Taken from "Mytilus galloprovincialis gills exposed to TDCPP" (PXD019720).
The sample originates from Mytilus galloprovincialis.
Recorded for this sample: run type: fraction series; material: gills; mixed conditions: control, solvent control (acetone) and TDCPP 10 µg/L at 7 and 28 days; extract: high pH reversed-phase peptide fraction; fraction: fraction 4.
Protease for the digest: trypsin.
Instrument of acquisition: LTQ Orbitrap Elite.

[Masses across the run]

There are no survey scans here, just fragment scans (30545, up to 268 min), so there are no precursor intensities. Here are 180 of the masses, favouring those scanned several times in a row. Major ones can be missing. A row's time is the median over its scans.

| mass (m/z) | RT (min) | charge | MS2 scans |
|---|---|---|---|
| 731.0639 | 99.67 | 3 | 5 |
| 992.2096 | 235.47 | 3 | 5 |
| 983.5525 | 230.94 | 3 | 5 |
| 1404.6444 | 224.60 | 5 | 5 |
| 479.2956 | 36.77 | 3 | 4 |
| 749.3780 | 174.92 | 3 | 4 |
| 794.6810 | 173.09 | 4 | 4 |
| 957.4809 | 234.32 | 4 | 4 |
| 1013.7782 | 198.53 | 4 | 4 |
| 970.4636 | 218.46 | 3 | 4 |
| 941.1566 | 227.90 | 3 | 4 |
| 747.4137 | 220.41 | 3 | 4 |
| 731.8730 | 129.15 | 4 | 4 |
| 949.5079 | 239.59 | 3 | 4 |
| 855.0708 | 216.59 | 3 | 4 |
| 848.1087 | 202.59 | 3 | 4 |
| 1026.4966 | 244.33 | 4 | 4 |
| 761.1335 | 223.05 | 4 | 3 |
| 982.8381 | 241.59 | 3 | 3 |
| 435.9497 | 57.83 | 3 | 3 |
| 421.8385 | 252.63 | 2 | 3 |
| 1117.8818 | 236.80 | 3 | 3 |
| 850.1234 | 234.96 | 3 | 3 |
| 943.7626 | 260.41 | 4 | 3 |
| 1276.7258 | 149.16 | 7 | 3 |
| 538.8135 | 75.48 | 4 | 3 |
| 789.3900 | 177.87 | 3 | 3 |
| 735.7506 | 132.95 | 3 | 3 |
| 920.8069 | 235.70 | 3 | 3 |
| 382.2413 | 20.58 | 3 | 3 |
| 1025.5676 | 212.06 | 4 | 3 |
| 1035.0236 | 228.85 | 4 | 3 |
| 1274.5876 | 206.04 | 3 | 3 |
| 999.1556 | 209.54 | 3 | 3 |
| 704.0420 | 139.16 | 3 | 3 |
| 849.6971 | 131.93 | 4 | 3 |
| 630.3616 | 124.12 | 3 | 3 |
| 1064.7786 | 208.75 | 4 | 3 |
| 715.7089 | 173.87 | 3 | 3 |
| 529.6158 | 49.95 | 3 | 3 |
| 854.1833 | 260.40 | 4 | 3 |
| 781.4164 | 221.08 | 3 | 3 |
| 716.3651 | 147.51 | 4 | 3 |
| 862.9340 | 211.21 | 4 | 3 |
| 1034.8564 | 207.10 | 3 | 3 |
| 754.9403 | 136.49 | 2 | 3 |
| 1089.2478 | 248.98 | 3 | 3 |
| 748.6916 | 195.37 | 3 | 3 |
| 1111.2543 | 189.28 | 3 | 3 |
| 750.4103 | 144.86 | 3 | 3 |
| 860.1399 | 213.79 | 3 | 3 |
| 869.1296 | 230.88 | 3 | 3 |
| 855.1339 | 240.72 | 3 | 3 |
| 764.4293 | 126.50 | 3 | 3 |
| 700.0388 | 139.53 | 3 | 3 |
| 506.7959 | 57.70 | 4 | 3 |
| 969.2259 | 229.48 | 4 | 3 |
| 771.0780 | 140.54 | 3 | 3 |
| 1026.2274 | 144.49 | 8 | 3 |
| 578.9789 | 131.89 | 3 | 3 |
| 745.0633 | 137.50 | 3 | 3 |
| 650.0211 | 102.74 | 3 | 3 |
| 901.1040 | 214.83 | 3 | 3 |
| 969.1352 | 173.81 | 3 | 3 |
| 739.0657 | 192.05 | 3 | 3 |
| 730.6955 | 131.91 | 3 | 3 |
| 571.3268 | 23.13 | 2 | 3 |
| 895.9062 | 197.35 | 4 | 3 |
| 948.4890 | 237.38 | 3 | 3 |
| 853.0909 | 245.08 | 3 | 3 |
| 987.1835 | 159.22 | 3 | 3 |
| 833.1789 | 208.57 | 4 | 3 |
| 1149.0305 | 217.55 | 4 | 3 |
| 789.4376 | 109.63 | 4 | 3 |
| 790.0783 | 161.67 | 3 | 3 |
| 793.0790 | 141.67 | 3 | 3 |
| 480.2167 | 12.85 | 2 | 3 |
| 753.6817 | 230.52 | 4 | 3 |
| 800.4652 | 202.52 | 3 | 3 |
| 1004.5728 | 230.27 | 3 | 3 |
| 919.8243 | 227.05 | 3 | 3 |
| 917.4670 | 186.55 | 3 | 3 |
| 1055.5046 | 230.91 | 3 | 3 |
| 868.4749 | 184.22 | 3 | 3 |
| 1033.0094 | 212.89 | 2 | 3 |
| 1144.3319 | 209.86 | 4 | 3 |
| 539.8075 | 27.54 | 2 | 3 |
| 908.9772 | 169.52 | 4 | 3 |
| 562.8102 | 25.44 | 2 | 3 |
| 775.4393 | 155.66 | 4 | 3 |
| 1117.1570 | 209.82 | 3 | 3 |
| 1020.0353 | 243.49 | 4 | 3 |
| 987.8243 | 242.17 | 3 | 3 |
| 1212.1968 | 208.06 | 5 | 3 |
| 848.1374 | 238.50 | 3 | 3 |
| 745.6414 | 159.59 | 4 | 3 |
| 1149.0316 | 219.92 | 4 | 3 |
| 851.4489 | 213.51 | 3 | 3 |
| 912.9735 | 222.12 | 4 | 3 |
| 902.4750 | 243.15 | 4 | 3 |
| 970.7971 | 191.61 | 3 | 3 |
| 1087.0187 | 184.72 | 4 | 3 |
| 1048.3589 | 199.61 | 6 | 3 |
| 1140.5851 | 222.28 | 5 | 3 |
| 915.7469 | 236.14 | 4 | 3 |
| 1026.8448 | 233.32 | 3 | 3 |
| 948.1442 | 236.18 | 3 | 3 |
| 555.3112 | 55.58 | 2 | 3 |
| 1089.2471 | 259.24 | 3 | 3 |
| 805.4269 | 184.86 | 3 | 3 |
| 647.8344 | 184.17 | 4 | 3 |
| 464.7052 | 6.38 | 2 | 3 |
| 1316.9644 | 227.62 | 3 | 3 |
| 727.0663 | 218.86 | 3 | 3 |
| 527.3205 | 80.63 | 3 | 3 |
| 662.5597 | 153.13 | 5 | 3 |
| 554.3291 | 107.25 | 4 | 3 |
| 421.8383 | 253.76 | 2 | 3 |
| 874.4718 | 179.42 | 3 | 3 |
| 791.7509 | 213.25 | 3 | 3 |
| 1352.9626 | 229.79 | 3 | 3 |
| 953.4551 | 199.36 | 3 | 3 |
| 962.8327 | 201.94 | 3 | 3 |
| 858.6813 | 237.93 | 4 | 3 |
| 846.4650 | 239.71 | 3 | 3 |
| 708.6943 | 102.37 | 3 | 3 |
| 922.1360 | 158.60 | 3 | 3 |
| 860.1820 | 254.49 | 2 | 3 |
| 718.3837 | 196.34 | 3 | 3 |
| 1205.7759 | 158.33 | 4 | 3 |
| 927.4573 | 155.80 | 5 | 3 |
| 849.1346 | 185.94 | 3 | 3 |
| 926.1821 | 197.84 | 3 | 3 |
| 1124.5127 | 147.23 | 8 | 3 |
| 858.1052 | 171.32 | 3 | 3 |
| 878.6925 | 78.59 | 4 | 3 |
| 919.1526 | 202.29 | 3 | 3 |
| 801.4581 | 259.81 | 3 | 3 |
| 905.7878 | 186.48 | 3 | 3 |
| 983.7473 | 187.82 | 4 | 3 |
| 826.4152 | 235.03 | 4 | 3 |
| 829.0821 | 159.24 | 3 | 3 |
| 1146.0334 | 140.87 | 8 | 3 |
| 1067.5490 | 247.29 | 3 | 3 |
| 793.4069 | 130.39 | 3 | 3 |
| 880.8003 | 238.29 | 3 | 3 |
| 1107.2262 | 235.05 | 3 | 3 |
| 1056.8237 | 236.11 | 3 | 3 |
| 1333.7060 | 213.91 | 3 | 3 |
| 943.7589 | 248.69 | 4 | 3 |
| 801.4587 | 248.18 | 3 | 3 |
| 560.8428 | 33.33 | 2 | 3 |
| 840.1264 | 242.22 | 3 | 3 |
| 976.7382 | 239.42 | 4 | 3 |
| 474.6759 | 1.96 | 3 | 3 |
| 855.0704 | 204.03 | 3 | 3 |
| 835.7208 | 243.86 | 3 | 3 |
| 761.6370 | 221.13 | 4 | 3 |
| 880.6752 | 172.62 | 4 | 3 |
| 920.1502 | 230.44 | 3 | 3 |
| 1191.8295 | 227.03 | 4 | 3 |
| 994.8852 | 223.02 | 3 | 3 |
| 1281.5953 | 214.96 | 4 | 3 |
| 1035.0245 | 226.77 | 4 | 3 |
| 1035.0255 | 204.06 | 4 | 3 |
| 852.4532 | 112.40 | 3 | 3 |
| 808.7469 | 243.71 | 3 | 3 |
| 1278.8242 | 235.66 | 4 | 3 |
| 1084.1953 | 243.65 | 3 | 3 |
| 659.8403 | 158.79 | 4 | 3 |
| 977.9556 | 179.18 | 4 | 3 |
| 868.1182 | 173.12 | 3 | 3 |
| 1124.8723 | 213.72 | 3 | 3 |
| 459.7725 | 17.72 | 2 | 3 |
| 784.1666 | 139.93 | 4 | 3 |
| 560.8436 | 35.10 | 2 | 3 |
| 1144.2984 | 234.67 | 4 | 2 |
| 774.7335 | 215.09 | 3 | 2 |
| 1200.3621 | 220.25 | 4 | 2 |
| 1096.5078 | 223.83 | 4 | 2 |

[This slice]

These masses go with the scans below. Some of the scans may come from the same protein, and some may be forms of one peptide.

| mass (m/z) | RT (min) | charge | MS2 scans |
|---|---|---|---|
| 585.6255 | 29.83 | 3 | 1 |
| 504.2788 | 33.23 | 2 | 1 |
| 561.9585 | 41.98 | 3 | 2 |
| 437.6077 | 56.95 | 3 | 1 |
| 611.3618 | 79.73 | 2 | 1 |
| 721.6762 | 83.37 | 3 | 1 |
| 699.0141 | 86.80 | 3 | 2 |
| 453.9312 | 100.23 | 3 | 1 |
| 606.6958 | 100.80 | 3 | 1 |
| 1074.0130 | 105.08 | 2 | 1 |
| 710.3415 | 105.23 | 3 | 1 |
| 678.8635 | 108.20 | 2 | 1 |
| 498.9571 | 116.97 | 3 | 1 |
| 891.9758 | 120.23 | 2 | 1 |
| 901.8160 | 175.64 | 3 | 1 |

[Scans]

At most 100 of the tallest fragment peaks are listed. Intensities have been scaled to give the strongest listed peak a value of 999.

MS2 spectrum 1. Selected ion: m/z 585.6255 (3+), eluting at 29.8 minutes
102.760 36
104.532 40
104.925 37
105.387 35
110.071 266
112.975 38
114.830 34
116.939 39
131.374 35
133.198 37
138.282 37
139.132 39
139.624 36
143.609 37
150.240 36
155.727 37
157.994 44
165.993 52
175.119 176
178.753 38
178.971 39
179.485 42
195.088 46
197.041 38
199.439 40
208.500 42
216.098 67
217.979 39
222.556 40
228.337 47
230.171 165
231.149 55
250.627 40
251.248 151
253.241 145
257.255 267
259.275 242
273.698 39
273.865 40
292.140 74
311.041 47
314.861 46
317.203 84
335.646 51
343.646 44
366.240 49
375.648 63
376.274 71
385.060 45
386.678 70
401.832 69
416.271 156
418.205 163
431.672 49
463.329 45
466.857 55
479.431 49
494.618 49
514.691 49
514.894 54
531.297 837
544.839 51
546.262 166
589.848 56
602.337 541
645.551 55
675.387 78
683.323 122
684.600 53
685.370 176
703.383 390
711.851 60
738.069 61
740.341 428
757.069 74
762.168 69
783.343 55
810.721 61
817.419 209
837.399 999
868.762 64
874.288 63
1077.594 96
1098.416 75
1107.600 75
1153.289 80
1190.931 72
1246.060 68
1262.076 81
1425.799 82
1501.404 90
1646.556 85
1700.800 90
Annotated peaks: [(175.119, "y1"), (418.205, "y3"), (546.262, "y4"), (683.323, "y5"), (740.341, "y6"), (837.399, "y7"), (317.203, "b1"), (416.271, "b2"), (531.297, "b3"), (602.337, "b4"), (703.383, "b5"), (817.419, "b6"), (685.370, "b5-H2O"), (675.387, "a5"), (195.088, "internal GH"), (216.098, "internal TN"), (292.140, "internal PGH"), (110.071, "H immonium"), (230.171, "whole tag")]
Best match: (+229.16)-SVDATNTPGHQNER
Match confidence: very strong
Source protein: Poly [ADP-ribose] polymerase (MGAL_10B039851, A0A8B6DPF3)

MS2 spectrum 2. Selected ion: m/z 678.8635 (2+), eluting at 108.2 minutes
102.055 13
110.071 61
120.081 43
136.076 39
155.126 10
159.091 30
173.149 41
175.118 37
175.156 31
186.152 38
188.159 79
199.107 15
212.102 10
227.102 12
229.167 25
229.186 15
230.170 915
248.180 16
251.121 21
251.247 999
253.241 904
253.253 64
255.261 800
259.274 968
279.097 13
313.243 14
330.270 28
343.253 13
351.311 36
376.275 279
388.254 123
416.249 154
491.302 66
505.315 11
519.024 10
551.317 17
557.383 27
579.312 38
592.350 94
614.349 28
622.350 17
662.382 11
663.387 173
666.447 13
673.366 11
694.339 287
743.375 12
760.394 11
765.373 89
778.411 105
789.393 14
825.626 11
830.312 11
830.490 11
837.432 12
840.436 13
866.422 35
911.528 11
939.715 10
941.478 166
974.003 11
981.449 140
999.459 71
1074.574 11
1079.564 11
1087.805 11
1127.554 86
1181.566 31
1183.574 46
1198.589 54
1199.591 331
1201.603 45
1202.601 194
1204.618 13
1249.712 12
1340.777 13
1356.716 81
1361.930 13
Annotated peaks: [(376.275, "y1"), (491.302, "y2"), (592.350, "y3"), (663.387, "y4"), (778.411, "y5"), (941.478, "y6"), (416.249, "b1"), (579.312, "b2"), (694.339, "b3"), (765.373, "b4"), (866.422, "b5"), (981.449, "b6"), (388.254, "a1"), (551.317, "a2"), (1356.716, "precursor"), (136.076, "Y immonium"), (159.091, "W immonium"), (230.170, "whole tag")]
Best match: (+229.16)-WYDATDK(+229.16)
Match confidence: very strong
Source protein: Uncharacterized protein (MGAL_10B001404, A0A8B6CXQ1)

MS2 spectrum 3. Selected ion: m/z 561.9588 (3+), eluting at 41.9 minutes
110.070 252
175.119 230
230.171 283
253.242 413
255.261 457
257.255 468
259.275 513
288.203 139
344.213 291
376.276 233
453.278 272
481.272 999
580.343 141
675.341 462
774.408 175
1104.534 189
Annotated peaks: [(175.119, "y1"), (288.203, "y2"), (675.341, "y6"), (774.408, "y7"), (1104.534, "y10"), (344.213, "b1"), (481.272, "b2"), (580.343, "b3"), (453.278, "a2"), (110.070, "H immonium"), (230.171, "whole tag")]
Best match: (+229.16)-NHVNSEVNSGELR
Match confidence: very strong
Source protein: Uncharacterized protein (MGAL_10B076708, A0A8B6G3W0)

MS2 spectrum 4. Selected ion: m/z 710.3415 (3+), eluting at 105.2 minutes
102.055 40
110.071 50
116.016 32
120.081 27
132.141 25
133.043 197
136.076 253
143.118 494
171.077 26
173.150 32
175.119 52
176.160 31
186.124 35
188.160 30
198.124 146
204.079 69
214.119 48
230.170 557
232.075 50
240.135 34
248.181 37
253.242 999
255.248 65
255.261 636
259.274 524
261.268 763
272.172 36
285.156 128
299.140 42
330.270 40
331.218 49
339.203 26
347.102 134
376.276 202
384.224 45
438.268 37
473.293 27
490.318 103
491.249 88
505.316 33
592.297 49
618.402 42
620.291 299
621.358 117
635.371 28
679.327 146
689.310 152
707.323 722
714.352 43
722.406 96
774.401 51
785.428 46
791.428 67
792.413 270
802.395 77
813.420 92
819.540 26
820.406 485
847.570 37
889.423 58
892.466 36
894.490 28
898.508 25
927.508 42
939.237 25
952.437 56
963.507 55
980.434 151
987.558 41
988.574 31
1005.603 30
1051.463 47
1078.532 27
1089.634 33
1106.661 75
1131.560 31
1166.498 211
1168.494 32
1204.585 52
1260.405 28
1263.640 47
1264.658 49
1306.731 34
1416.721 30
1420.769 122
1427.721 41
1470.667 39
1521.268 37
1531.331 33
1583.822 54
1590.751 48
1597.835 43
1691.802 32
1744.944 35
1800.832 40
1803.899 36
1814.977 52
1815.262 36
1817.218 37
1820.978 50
Annotated peaks: [(376.276, "y1"), (490.318, "y2"), (621.358, "y3"), (722.406, "y4"), (791.428, "y5"), (892.466, "y6"), (963.507, "y7"), (1078.532, "y8"), (331.218, "b1"), (491.249, "b2"), (620.291, "b3"), (707.323, "b4"), (820.406, "b5"), (980.434, "b6"), (1051.463, "b7"), (1166.498, "b8"), (473.293, "y2-NH3"), (774.401, "y5-NH3"), (1131.560, "y9-H2O"), (689.310, "b4-H2O"), (802.395, "b5-H2O"), (592.297, "a3"), (679.327, "a4"), (792.413, "a5"), (952.437, "a6"), (347.102, "internal C(+57.02)AD"), (102.055, "E immonium"), (133.043, "C(cam) immonium"), (230.170, "whole tag")]
Best match: (+229.16)-TC(+57.02)ESIC(+57.02)ADATS(-18.01)TMNK(+229.16)
Match confidence: moderate
Other possibilities: (+229.16)-TC(+57.02)ESIC(+57.02)ADAT(-18.01)STMNK(+229.16), very weak
Source protein: Secreted protein (MGAL_10B009658, A0A8B6EPU2)

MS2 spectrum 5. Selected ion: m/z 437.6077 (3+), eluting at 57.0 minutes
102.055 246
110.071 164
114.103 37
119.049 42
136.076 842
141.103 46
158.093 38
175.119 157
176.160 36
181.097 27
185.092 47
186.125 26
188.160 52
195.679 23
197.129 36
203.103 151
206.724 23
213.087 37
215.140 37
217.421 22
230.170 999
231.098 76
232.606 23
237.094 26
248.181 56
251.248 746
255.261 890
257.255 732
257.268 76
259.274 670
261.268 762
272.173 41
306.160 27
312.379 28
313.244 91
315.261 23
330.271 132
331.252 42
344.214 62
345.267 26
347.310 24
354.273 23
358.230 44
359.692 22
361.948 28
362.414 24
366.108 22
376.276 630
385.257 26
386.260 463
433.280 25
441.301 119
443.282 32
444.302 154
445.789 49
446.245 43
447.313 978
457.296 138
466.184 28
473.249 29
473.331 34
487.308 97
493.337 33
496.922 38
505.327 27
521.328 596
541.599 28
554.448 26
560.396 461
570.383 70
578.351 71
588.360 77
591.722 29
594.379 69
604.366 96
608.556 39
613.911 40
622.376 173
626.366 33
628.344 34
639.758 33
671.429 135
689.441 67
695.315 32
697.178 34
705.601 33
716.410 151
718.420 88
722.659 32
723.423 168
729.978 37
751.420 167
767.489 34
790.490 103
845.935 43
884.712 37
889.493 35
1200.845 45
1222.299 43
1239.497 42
Annotated peaks: [(376.276, "y1"), (447.313, "y2"), (560.396, "y3"), (689.441, "y4"), (790.490, "y5"), (521.328, "b2"), (622.376, "b3"), (751.420, "b4"), (671.429, "y4-H2O"), (604.366, "b3-H2O"), (493.337, "a2"), (594.379, "a3"), (723.423, "a4"), (588.360, "internal K(+229.16)TE"), (102.055, "E immonium"), (136.076, "Y immonium"), (230.170, "whole tag")]
Best match: YK(+229.16)TELAK(+229.16)
Match confidence: very strong
Source protein: Uncharacterized protein (MGAL_10B076708, A0A8B6G3W0)

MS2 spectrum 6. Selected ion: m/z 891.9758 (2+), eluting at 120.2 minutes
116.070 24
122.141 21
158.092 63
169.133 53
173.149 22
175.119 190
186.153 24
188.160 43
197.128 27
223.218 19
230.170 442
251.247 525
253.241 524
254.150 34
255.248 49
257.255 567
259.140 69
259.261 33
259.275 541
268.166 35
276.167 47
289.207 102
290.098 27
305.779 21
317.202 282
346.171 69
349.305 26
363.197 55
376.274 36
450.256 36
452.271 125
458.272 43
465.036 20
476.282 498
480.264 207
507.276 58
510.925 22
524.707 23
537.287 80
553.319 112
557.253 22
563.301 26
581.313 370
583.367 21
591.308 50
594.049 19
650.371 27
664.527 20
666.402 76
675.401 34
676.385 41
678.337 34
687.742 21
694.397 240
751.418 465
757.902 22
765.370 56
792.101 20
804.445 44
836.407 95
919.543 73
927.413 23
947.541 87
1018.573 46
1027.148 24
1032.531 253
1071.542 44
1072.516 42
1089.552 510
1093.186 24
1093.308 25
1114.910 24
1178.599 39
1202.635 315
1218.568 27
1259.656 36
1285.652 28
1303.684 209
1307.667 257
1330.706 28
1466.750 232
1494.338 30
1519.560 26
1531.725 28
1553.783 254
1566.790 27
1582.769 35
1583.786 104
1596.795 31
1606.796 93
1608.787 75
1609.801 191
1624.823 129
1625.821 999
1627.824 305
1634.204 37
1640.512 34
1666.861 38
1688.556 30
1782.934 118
Annotated peaks: [(175.119, "y1"), (276.167, "y2"), (363.197, "y3"), (476.282, "y4"), (591.308, "y5"), (678.337, "y6"), (765.370, "y7"), (836.407, "y8"), (1032.531, "y10"), (1089.552, "y11"), (1202.635, "y12"), (1303.684, "y13"), (1466.750, "y14"), (317.202, "b1"), (480.264, "b2"), (581.313, "b3"), (694.397, "b4"), (751.418, "b5"), (947.541, "b7"), (1018.573, "b8"), (1307.667, "b11"), (158.092, "y1-NH3"), (259.140, "y2-NH3"), (346.171, "y3-NH3"), (458.272, "y4-H2O"), (1071.542, "y11-H2O"), (1072.516, "y11-NH3"), (563.301, "b3-H2O"), (676.385, "b4-H2O"), (289.207, "a1"), (452.271, "a2"), (553.319, "a3"), (666.402, "a4"), (919.543, "a7"), (1782.934, "precursor"), (169.133, "internal PV-CO"), (197.128, "internal PV"), (254.150, "internal GPV"), (268.166, "internal LGP"), (290.098, "internal SSD"), (557.253, "internal PVASSD"), (230.170, "whole tag")]
Best match: (+229.16)-SYTLGPVASSDLSTR
Match confidence: very strong
Source protein: Uncharacterized protein (MGAL_10B001404, A0A8B6CXQ1)

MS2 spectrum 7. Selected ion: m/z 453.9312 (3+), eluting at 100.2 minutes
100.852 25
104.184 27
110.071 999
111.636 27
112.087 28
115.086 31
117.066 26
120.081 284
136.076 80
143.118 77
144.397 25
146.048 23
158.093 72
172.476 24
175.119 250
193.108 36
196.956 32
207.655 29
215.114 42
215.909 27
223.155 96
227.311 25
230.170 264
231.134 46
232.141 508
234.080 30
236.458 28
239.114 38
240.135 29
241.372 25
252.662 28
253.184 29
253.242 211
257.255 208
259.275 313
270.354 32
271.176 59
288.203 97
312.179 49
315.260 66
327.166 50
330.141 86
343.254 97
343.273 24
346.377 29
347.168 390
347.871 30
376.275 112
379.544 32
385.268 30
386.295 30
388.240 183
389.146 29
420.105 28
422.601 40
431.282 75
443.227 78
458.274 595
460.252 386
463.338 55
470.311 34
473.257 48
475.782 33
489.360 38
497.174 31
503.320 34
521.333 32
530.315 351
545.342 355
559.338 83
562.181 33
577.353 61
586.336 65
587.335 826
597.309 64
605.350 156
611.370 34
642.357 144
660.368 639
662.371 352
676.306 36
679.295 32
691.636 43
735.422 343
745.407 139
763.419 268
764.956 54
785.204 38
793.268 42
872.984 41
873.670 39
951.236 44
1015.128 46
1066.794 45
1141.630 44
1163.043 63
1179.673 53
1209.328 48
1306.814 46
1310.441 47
Annotated peaks: [(175.119, "y1"), (288.203, "y2"), (545.342, "y5"), (660.368, "y6"), (388.240, "b2"), (530.315, "b4"), (587.335, "b5"), (158.093, "y1-NH3"), (271.176, "y2-NH3"), (470.311, "y4-H2O"), (642.357, "y6-H2O"), (431.282, "a3"), (559.338, "a5"), (112.087, "R-NH3 immonium"), (230.170, "whole tag")]
Best match: (+229.16)-SAAAGIDGSIIR
Match confidence: very strong
Source protein: Uncharacterized protein (MGAL_10B001404, A0A8B6CXQ1)

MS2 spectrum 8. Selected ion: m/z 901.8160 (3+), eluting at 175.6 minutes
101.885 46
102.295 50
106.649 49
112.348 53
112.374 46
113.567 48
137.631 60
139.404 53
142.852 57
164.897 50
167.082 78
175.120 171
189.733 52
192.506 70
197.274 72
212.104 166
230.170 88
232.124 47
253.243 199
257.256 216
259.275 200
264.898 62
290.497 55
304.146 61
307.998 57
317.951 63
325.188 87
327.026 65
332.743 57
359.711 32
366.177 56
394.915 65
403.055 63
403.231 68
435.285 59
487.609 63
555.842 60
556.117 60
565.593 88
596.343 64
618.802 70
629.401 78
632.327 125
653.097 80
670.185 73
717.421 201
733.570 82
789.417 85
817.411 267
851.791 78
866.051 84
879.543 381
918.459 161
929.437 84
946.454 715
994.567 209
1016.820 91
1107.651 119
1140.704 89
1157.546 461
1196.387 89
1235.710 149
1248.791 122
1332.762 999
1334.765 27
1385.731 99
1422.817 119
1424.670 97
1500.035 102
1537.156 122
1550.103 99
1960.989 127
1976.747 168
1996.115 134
Annotated peaks: [(175.120, "y1"), (403.231, "y3"), (629.401, "y5"), (879.543, "y7"), (994.567, "y8"), (1107.651, "y9"), (1235.710, "y10"), (1332.762, "y11"), (717.421, "y12^2"), (632.327, "b3"), (817.411, "b5"), (946.454, "b6"), (1157.546, "b8"), (929.437, "b6-NH3"), (789.417, "a5"), (918.459, "a6"), (212.104, "internal PN"), (325.188, "internal PNI"), (366.177, "internal IDH"), (230.170, "whole tag")]
Best match: (+229.16)-ELC(+57.02)GQEPNITPQIDHLLILDR
Match confidence: very strong
Source protein: Vacuolar protein sorting-associated protein 33 (MGAL_10B079484, A0A8B6ER15)

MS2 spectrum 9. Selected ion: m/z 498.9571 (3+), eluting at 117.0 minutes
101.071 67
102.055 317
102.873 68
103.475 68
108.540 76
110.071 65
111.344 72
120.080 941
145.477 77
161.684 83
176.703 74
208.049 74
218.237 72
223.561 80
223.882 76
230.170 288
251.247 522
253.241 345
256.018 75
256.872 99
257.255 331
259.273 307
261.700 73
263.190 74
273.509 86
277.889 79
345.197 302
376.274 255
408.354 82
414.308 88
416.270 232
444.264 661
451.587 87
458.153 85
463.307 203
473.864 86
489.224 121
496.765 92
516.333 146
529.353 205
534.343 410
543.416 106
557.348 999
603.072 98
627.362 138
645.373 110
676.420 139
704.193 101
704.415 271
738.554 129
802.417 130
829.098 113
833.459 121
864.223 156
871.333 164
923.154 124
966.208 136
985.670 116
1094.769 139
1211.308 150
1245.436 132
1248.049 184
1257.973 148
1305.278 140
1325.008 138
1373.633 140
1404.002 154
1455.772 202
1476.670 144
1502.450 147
Annotated peaks: [(376.274, "y1"), (463.307, "y2"), (534.343, "y3"), (345.197, "b1"), (444.264, "b2"), (557.348, "b3"), (704.415, "b4"), (833.459, "b5"), (516.333, "y3-H2O"), (645.373, "y4-NH3"), (416.270, "a2"), (529.353, "a3"), (676.420, "a4"), (101.071, "Q immonium"), (102.055, "E immonium"), (120.080, "F immonium"), (230.170, "whole tag")]
Best match: (+229.16)-DVIFEQASK(+229.16)
Match confidence: very strong
Source protein: Uncharacterized protein (MGAL_10B076708, A0A8B6G3W0)

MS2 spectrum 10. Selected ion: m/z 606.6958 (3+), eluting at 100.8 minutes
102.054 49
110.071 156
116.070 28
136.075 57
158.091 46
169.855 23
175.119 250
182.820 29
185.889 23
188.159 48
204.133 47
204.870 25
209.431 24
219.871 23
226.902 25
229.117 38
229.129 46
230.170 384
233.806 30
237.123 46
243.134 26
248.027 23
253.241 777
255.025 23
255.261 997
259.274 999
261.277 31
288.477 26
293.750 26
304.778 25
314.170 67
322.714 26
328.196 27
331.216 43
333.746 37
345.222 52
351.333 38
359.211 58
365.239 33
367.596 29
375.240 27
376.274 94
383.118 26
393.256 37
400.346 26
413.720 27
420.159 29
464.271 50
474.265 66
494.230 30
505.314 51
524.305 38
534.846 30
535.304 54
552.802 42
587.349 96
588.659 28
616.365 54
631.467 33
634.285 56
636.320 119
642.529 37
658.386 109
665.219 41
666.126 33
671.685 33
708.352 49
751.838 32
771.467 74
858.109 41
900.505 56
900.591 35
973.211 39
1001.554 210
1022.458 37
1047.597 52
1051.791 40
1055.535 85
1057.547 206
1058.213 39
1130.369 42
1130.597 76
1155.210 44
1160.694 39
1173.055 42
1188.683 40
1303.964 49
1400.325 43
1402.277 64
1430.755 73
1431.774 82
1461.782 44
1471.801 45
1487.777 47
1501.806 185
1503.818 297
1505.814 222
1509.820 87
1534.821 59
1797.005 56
Annotated peaks: [(175.119, "y1"), (345.222, "y3"), (474.265, "y4"), (587.349, "y5"), (658.386, "y6"), (771.467, "y7"), (900.505, "y8"), (1001.554, "y9"), (1130.597, "y10"), (331.216, "b1"), (1047.597, "b5"), (524.305, "b5^2"), (1160.694, "b6"), (616.365, "b7^2"), (158.091, "y1-NH3"), (229.129, "y2-NH3"), (328.196, "y3-NH3"), (102.054, "E immonium"), (230.170, "whole tag")]
Best match: (+229.16)-TK(+229.16)ETEIAIEVAR
Match confidence: very strong
Source protein: Uncharacterized protein (MGAL_10B076708, A0A8B6G3W0)

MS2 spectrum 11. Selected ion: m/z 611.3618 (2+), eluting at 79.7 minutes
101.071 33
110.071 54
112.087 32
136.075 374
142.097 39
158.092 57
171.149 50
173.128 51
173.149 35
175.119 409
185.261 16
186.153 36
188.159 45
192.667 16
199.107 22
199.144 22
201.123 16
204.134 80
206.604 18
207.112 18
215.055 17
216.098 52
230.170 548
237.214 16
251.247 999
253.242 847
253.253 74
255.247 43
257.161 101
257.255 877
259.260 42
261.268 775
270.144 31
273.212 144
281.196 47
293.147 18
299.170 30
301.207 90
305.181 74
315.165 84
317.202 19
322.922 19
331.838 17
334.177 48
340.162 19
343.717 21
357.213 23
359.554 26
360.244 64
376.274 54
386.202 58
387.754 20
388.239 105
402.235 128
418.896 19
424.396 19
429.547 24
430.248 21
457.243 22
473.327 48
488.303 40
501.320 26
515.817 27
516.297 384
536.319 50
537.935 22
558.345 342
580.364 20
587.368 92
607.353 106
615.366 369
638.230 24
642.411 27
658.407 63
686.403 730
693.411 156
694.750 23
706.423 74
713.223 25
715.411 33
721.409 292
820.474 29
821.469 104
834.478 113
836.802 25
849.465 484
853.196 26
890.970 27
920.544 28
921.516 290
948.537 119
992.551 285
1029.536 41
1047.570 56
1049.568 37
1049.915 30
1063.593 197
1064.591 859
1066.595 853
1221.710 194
Annotated peaks: [(175.119, "y1"), (536.319, "y4"), (607.353, "y5"), (706.423, "y6"), (834.478, "y7"), (921.516, "y8"), (301.207, "b1"), (388.239, "b2"), (516.297, "b3"), (615.366, "b4"), (686.403, "b5"), (849.465, "b6"), (948.537, "b7"), (158.092, "y1-NH3"), (257.161, "y2-NH3"), (273.212, "a1"), (360.244, "a2"), (488.303, "a3"), (587.368, "a4"), (658.407, "a5"), (821.469, "a6"), (920.544, "a7"), (1221.710, "precursor"), (299.170, "internal QVA"), (315.165, "internal SQV"), (334.177, "internal VAY"), (386.202, "internal SQVA"), (101.071, "Q immonium"), (112.087, "R-NH3 immonium"), (136.075, "Y immonium"), (230.170, "whole tag")]
Best match: (+229.16)-ASQVAYVVR
Match confidence: very strong
Source protein: a variant or close relative of Uncharacterized protein (MGAL_10B076708, A0A8B6G3W0)

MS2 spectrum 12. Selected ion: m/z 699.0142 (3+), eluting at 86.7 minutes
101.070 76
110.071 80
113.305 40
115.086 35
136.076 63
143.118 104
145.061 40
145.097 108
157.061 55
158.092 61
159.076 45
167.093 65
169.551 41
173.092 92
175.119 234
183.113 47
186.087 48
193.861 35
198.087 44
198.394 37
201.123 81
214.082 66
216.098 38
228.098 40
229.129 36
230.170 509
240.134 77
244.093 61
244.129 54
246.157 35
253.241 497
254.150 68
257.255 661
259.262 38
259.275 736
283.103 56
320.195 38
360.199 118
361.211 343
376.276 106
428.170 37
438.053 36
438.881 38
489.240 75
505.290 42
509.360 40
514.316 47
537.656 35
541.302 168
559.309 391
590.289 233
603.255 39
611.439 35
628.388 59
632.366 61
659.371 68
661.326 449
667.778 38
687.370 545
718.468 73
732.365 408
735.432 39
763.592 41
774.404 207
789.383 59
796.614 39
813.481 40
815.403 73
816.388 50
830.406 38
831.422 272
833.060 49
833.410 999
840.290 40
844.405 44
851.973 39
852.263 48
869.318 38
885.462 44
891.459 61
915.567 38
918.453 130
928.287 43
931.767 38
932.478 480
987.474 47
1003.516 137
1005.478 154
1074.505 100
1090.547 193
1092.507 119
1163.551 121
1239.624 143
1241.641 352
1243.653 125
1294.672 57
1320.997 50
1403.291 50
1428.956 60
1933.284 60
Annotated peaks: [(175.119, "y1"), (246.157, "y2"), (360.199, "y3"), (489.240, "y4"), (590.289, "y5"), (661.326, "y6"), (732.365, "y7"), (833.410, "y8"), (932.478, "y9"), (1003.516, "y10"), (1090.547, "y11"), (361.211, "b1"), (559.309, "b3"), (687.370, "b4"), (774.404, "b5"), (831.422, "b6"), (918.453, "b7"), (1005.478, "b8"), (1163.551, "b10"), (158.092, "y1-NH3"), (229.129, "y2-NH3"), (815.403, "y8-H2O"), (816.388, "y8-NH3"), (541.302, "b3-H2O"), (987.474, "b8-H2O"), (1074.505, "b9-H2O"), (659.371, "a4"), (145.061, "internal SG"), (145.097, "internal TA-CO"), (159.076, "internal SA"), (173.092, "internal TA"), (183.113, "internal VT-H2O"), (186.087, "internal NA"), (198.087, "internal QS-H2O"), (201.123, "internal VT"), (216.098, "internal QS"), (244.093, "internal EN"), (244.129, "internal TAA"), (101.070, "Q immonium"), (230.170, "whole tag")]
Best match: (+229.16)-MPTQSGSSSAVTAATENAR
Match confidence: very strong
Source protein: Uncharacterized protein (MGAL_10B076708, A0A8B6G3W0)

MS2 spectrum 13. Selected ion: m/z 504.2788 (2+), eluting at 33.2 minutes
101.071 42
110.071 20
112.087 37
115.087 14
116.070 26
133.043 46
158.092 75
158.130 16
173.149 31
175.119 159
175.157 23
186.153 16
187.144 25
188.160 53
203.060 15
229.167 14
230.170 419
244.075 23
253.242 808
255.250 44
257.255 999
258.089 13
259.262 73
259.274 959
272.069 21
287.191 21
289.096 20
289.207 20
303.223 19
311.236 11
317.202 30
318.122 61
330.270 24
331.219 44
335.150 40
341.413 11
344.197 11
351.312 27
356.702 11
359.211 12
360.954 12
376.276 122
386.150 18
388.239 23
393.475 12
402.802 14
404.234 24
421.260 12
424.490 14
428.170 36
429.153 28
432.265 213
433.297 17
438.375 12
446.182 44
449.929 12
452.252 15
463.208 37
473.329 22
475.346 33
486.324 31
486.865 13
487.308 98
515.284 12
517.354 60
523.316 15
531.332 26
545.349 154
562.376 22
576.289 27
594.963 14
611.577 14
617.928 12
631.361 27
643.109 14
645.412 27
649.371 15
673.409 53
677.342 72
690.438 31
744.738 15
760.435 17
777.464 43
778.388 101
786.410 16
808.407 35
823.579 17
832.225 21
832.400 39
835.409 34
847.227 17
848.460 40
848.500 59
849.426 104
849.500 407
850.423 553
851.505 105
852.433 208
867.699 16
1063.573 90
Annotated peaks: nothing assigned
Best match: no reliable match

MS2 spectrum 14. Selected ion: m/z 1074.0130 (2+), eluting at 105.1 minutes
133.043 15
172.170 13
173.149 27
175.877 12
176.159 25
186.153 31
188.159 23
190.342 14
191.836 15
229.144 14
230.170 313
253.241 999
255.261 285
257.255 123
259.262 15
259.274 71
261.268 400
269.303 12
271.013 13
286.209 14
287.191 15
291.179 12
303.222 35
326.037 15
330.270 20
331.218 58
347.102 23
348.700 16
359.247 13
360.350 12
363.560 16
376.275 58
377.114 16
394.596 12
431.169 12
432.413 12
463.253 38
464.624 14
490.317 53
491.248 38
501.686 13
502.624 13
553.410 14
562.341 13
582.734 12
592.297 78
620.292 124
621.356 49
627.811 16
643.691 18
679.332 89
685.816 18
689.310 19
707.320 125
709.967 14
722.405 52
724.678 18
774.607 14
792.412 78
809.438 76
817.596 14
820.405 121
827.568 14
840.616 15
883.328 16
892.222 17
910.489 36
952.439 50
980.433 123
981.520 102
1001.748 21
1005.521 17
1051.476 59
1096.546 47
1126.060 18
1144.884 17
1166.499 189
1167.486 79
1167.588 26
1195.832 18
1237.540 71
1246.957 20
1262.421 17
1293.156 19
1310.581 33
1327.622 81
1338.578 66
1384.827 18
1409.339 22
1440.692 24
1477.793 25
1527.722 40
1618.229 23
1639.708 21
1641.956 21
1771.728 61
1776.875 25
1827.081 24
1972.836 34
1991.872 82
Annotated peaks: [(376.275, "y1"), (490.317, "y2"), (621.356, "y3"), (722.405, "y4"), (809.438, "y5"), (910.489, "y6"), (981.520, "y7"), (1096.546, "y8"), (1167.588, "y9"), (1327.622, "y10"), (1440.692, "y11"), (1527.722, "y12"), (331.218, "b1"), (491.248, "b2"), (620.292, "b3"), (707.320, "b4"), (820.405, "b5"), (980.433, "b6"), (1051.476, "b7"), (1166.499, "b8"), (1237.540, "b9"), (1338.578, "b10"), (1771.728, "b14"), (359.247, "y1-NH3"), (792.412, "y5-NH3"), (1310.581, "y10-NH3"), (689.310, "b4-H2O"), (1639.708, "b13-H2O"), (303.222, "a1"), (463.253, "a2"), (592.297, "a3"), (952.439, "a6"), (347.102, "internal C(+57.02)AD"), (377.114, "internal C(+57.02)ES"), (133.043, "C(cam) immonium"), (230.170, "whole tag")]
Best match: (+229.16)-TC(+57.02)ESIC(+57.02)ADATSTMNK(+229.16)
Match confidence: very strong
Source protein: Secreted protein (MGAL_10B009658, A0A8B6EPU2)

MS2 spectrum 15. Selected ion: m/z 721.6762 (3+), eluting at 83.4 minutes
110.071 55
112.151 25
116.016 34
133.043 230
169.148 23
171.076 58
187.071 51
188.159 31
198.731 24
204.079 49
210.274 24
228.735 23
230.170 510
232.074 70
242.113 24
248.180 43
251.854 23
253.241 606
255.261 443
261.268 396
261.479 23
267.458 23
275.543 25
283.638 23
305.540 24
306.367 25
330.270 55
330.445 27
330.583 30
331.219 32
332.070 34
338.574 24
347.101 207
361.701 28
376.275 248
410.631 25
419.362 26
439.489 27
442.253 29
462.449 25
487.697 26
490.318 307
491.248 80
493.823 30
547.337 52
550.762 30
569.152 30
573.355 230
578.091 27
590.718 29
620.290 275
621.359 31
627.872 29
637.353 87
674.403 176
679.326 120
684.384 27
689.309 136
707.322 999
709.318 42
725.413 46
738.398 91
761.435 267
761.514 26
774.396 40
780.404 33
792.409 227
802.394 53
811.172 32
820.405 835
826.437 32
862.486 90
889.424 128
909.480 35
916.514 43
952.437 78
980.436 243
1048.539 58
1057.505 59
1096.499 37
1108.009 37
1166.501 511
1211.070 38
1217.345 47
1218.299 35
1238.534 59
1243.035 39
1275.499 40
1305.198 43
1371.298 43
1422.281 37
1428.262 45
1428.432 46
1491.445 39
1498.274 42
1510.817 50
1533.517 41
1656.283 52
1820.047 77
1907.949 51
Against scan 14, the neutral mass is about 16.00 Da heavier. Recurring here: scan 14's b2, b3, b4, b5, b6, b8, y1 and y2. Shifted by that mass: scan 14's y3 to 637.353, y4 to 738.398.
Annotated peaks: [(376.275, "y1"), (490.318, "y2"), (637.353, "y3"), (738.398, "y4"), (331.219, "b1"), (491.248, "b2"), (620.290, "b3"), (707.322, "b4"), (820.405, "b5"), (980.436, "b6"), (1166.501, "b8"), (573.355, "y3-CH4SO"), (674.403, "y4-CH4SO"), (761.435, "y5-CH4SO"), (862.486, "y6-CH4SO"), (1048.539, "y8-CH4SO"), (689.309, "b4-H2O"), (802.394, "b5-H2O"), (679.326, "a4"), (792.409, "a5"), (952.437, "a6"), (347.101, "internal C(+57.02)AD"), (133.043, "C(cam) immonium"), (230.170, "whole tag")]
Best match: (+229.16)-TC(+57.02)ESIC(+57.02)ADATSTM(+15.99)NK(+229.16)
Match confidence: very strong
Source protein: Secreted protein (MGAL_10B009658, A0A8B6EPU2)

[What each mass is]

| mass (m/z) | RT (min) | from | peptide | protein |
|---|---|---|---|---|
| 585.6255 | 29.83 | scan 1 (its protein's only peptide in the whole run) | (+229.16)-SVDATNTPGHQNER | Poly [ADP-ribose] polymerase (A0A8B6DPF3) (rests on one peptide) |
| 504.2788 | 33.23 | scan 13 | not assigned | - |
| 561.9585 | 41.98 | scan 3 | (+229.16)-NHVNSEVNSGELR | Uncharacterized protein (A0A8B6G3W0) |
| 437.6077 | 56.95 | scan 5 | YK(+229.16)TELAK(+229.16) | Uncharacterized protein (A0A8B6G3W0) |
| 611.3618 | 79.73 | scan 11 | (+229.16)-ASQVAYVVR | a variant or close relative of Uncharacterized protein (A0A8B6G3W0) |
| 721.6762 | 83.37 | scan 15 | (+229.16)-TC(+57.02)ESIC(+57.02)ADATSTM(+15.99)NK(+229.16) | Secreted protein (A0A8B6EPU2) |
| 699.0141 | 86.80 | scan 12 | (+229.16)-MPTQSGSSSAVTAATENAR | Uncharacterized protein (A0A8B6G3W0) |
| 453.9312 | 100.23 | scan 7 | (+229.16)-SAAAGIDGSIIR | Uncharacterized protein (A0A8B6CXQ1) |
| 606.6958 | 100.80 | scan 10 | (+229.16)-TK(+229.16)ETEIAIEVAR | Uncharacterized protein (A0A8B6G3W0) |
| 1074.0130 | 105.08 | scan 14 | (+229.16)-TC(+57.02)ESIC(+57.02)ADATSTMNK(+229.16) | Secreted protein (A0A8B6EPU2) |
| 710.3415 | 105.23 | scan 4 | (+229.16)-TC(+57.02)ESIC(+57.02)ADATS(-18.01)TMNK(+229.16) (site uncertain) | Secreted protein (A0A8B6EPU2) |
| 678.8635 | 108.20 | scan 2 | (+229.16)-WYDATDK(+229.16) | Uncharacterized protein (A0A8B6CXQ1) |
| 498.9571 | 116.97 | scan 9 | (+229.16)-DVIFEQASK(+229.16) | Uncharacterized protein (A0A8B6G3W0) |
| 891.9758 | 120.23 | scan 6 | (+229.16)-SYTLGPVASSDLSTR | Uncharacterized protein (A0A8B6CXQ1) |
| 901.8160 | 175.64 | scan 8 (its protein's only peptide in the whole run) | (+229.16)-ELC(+57.02)GQEPNITPQIDHLLILDR | Vacuolar protein sorting-associated protein 33 (A0A8B6ER15) (rests on one peptide) |

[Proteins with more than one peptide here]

- Scans 2, 6 and 7: 3 peptides of Uncharacterized protein (MGAL_10B001404, A0A8B6CXQ1). These scans cover residues 191-197, 200-214 and 275-286 of its 302 residues.
- Scans 3, 5, 9, 10, 11 and 12: 6 peptides of Uncharacterized protein (MGAL_10B076708, A0A8B6G3W0) or of its close relatives.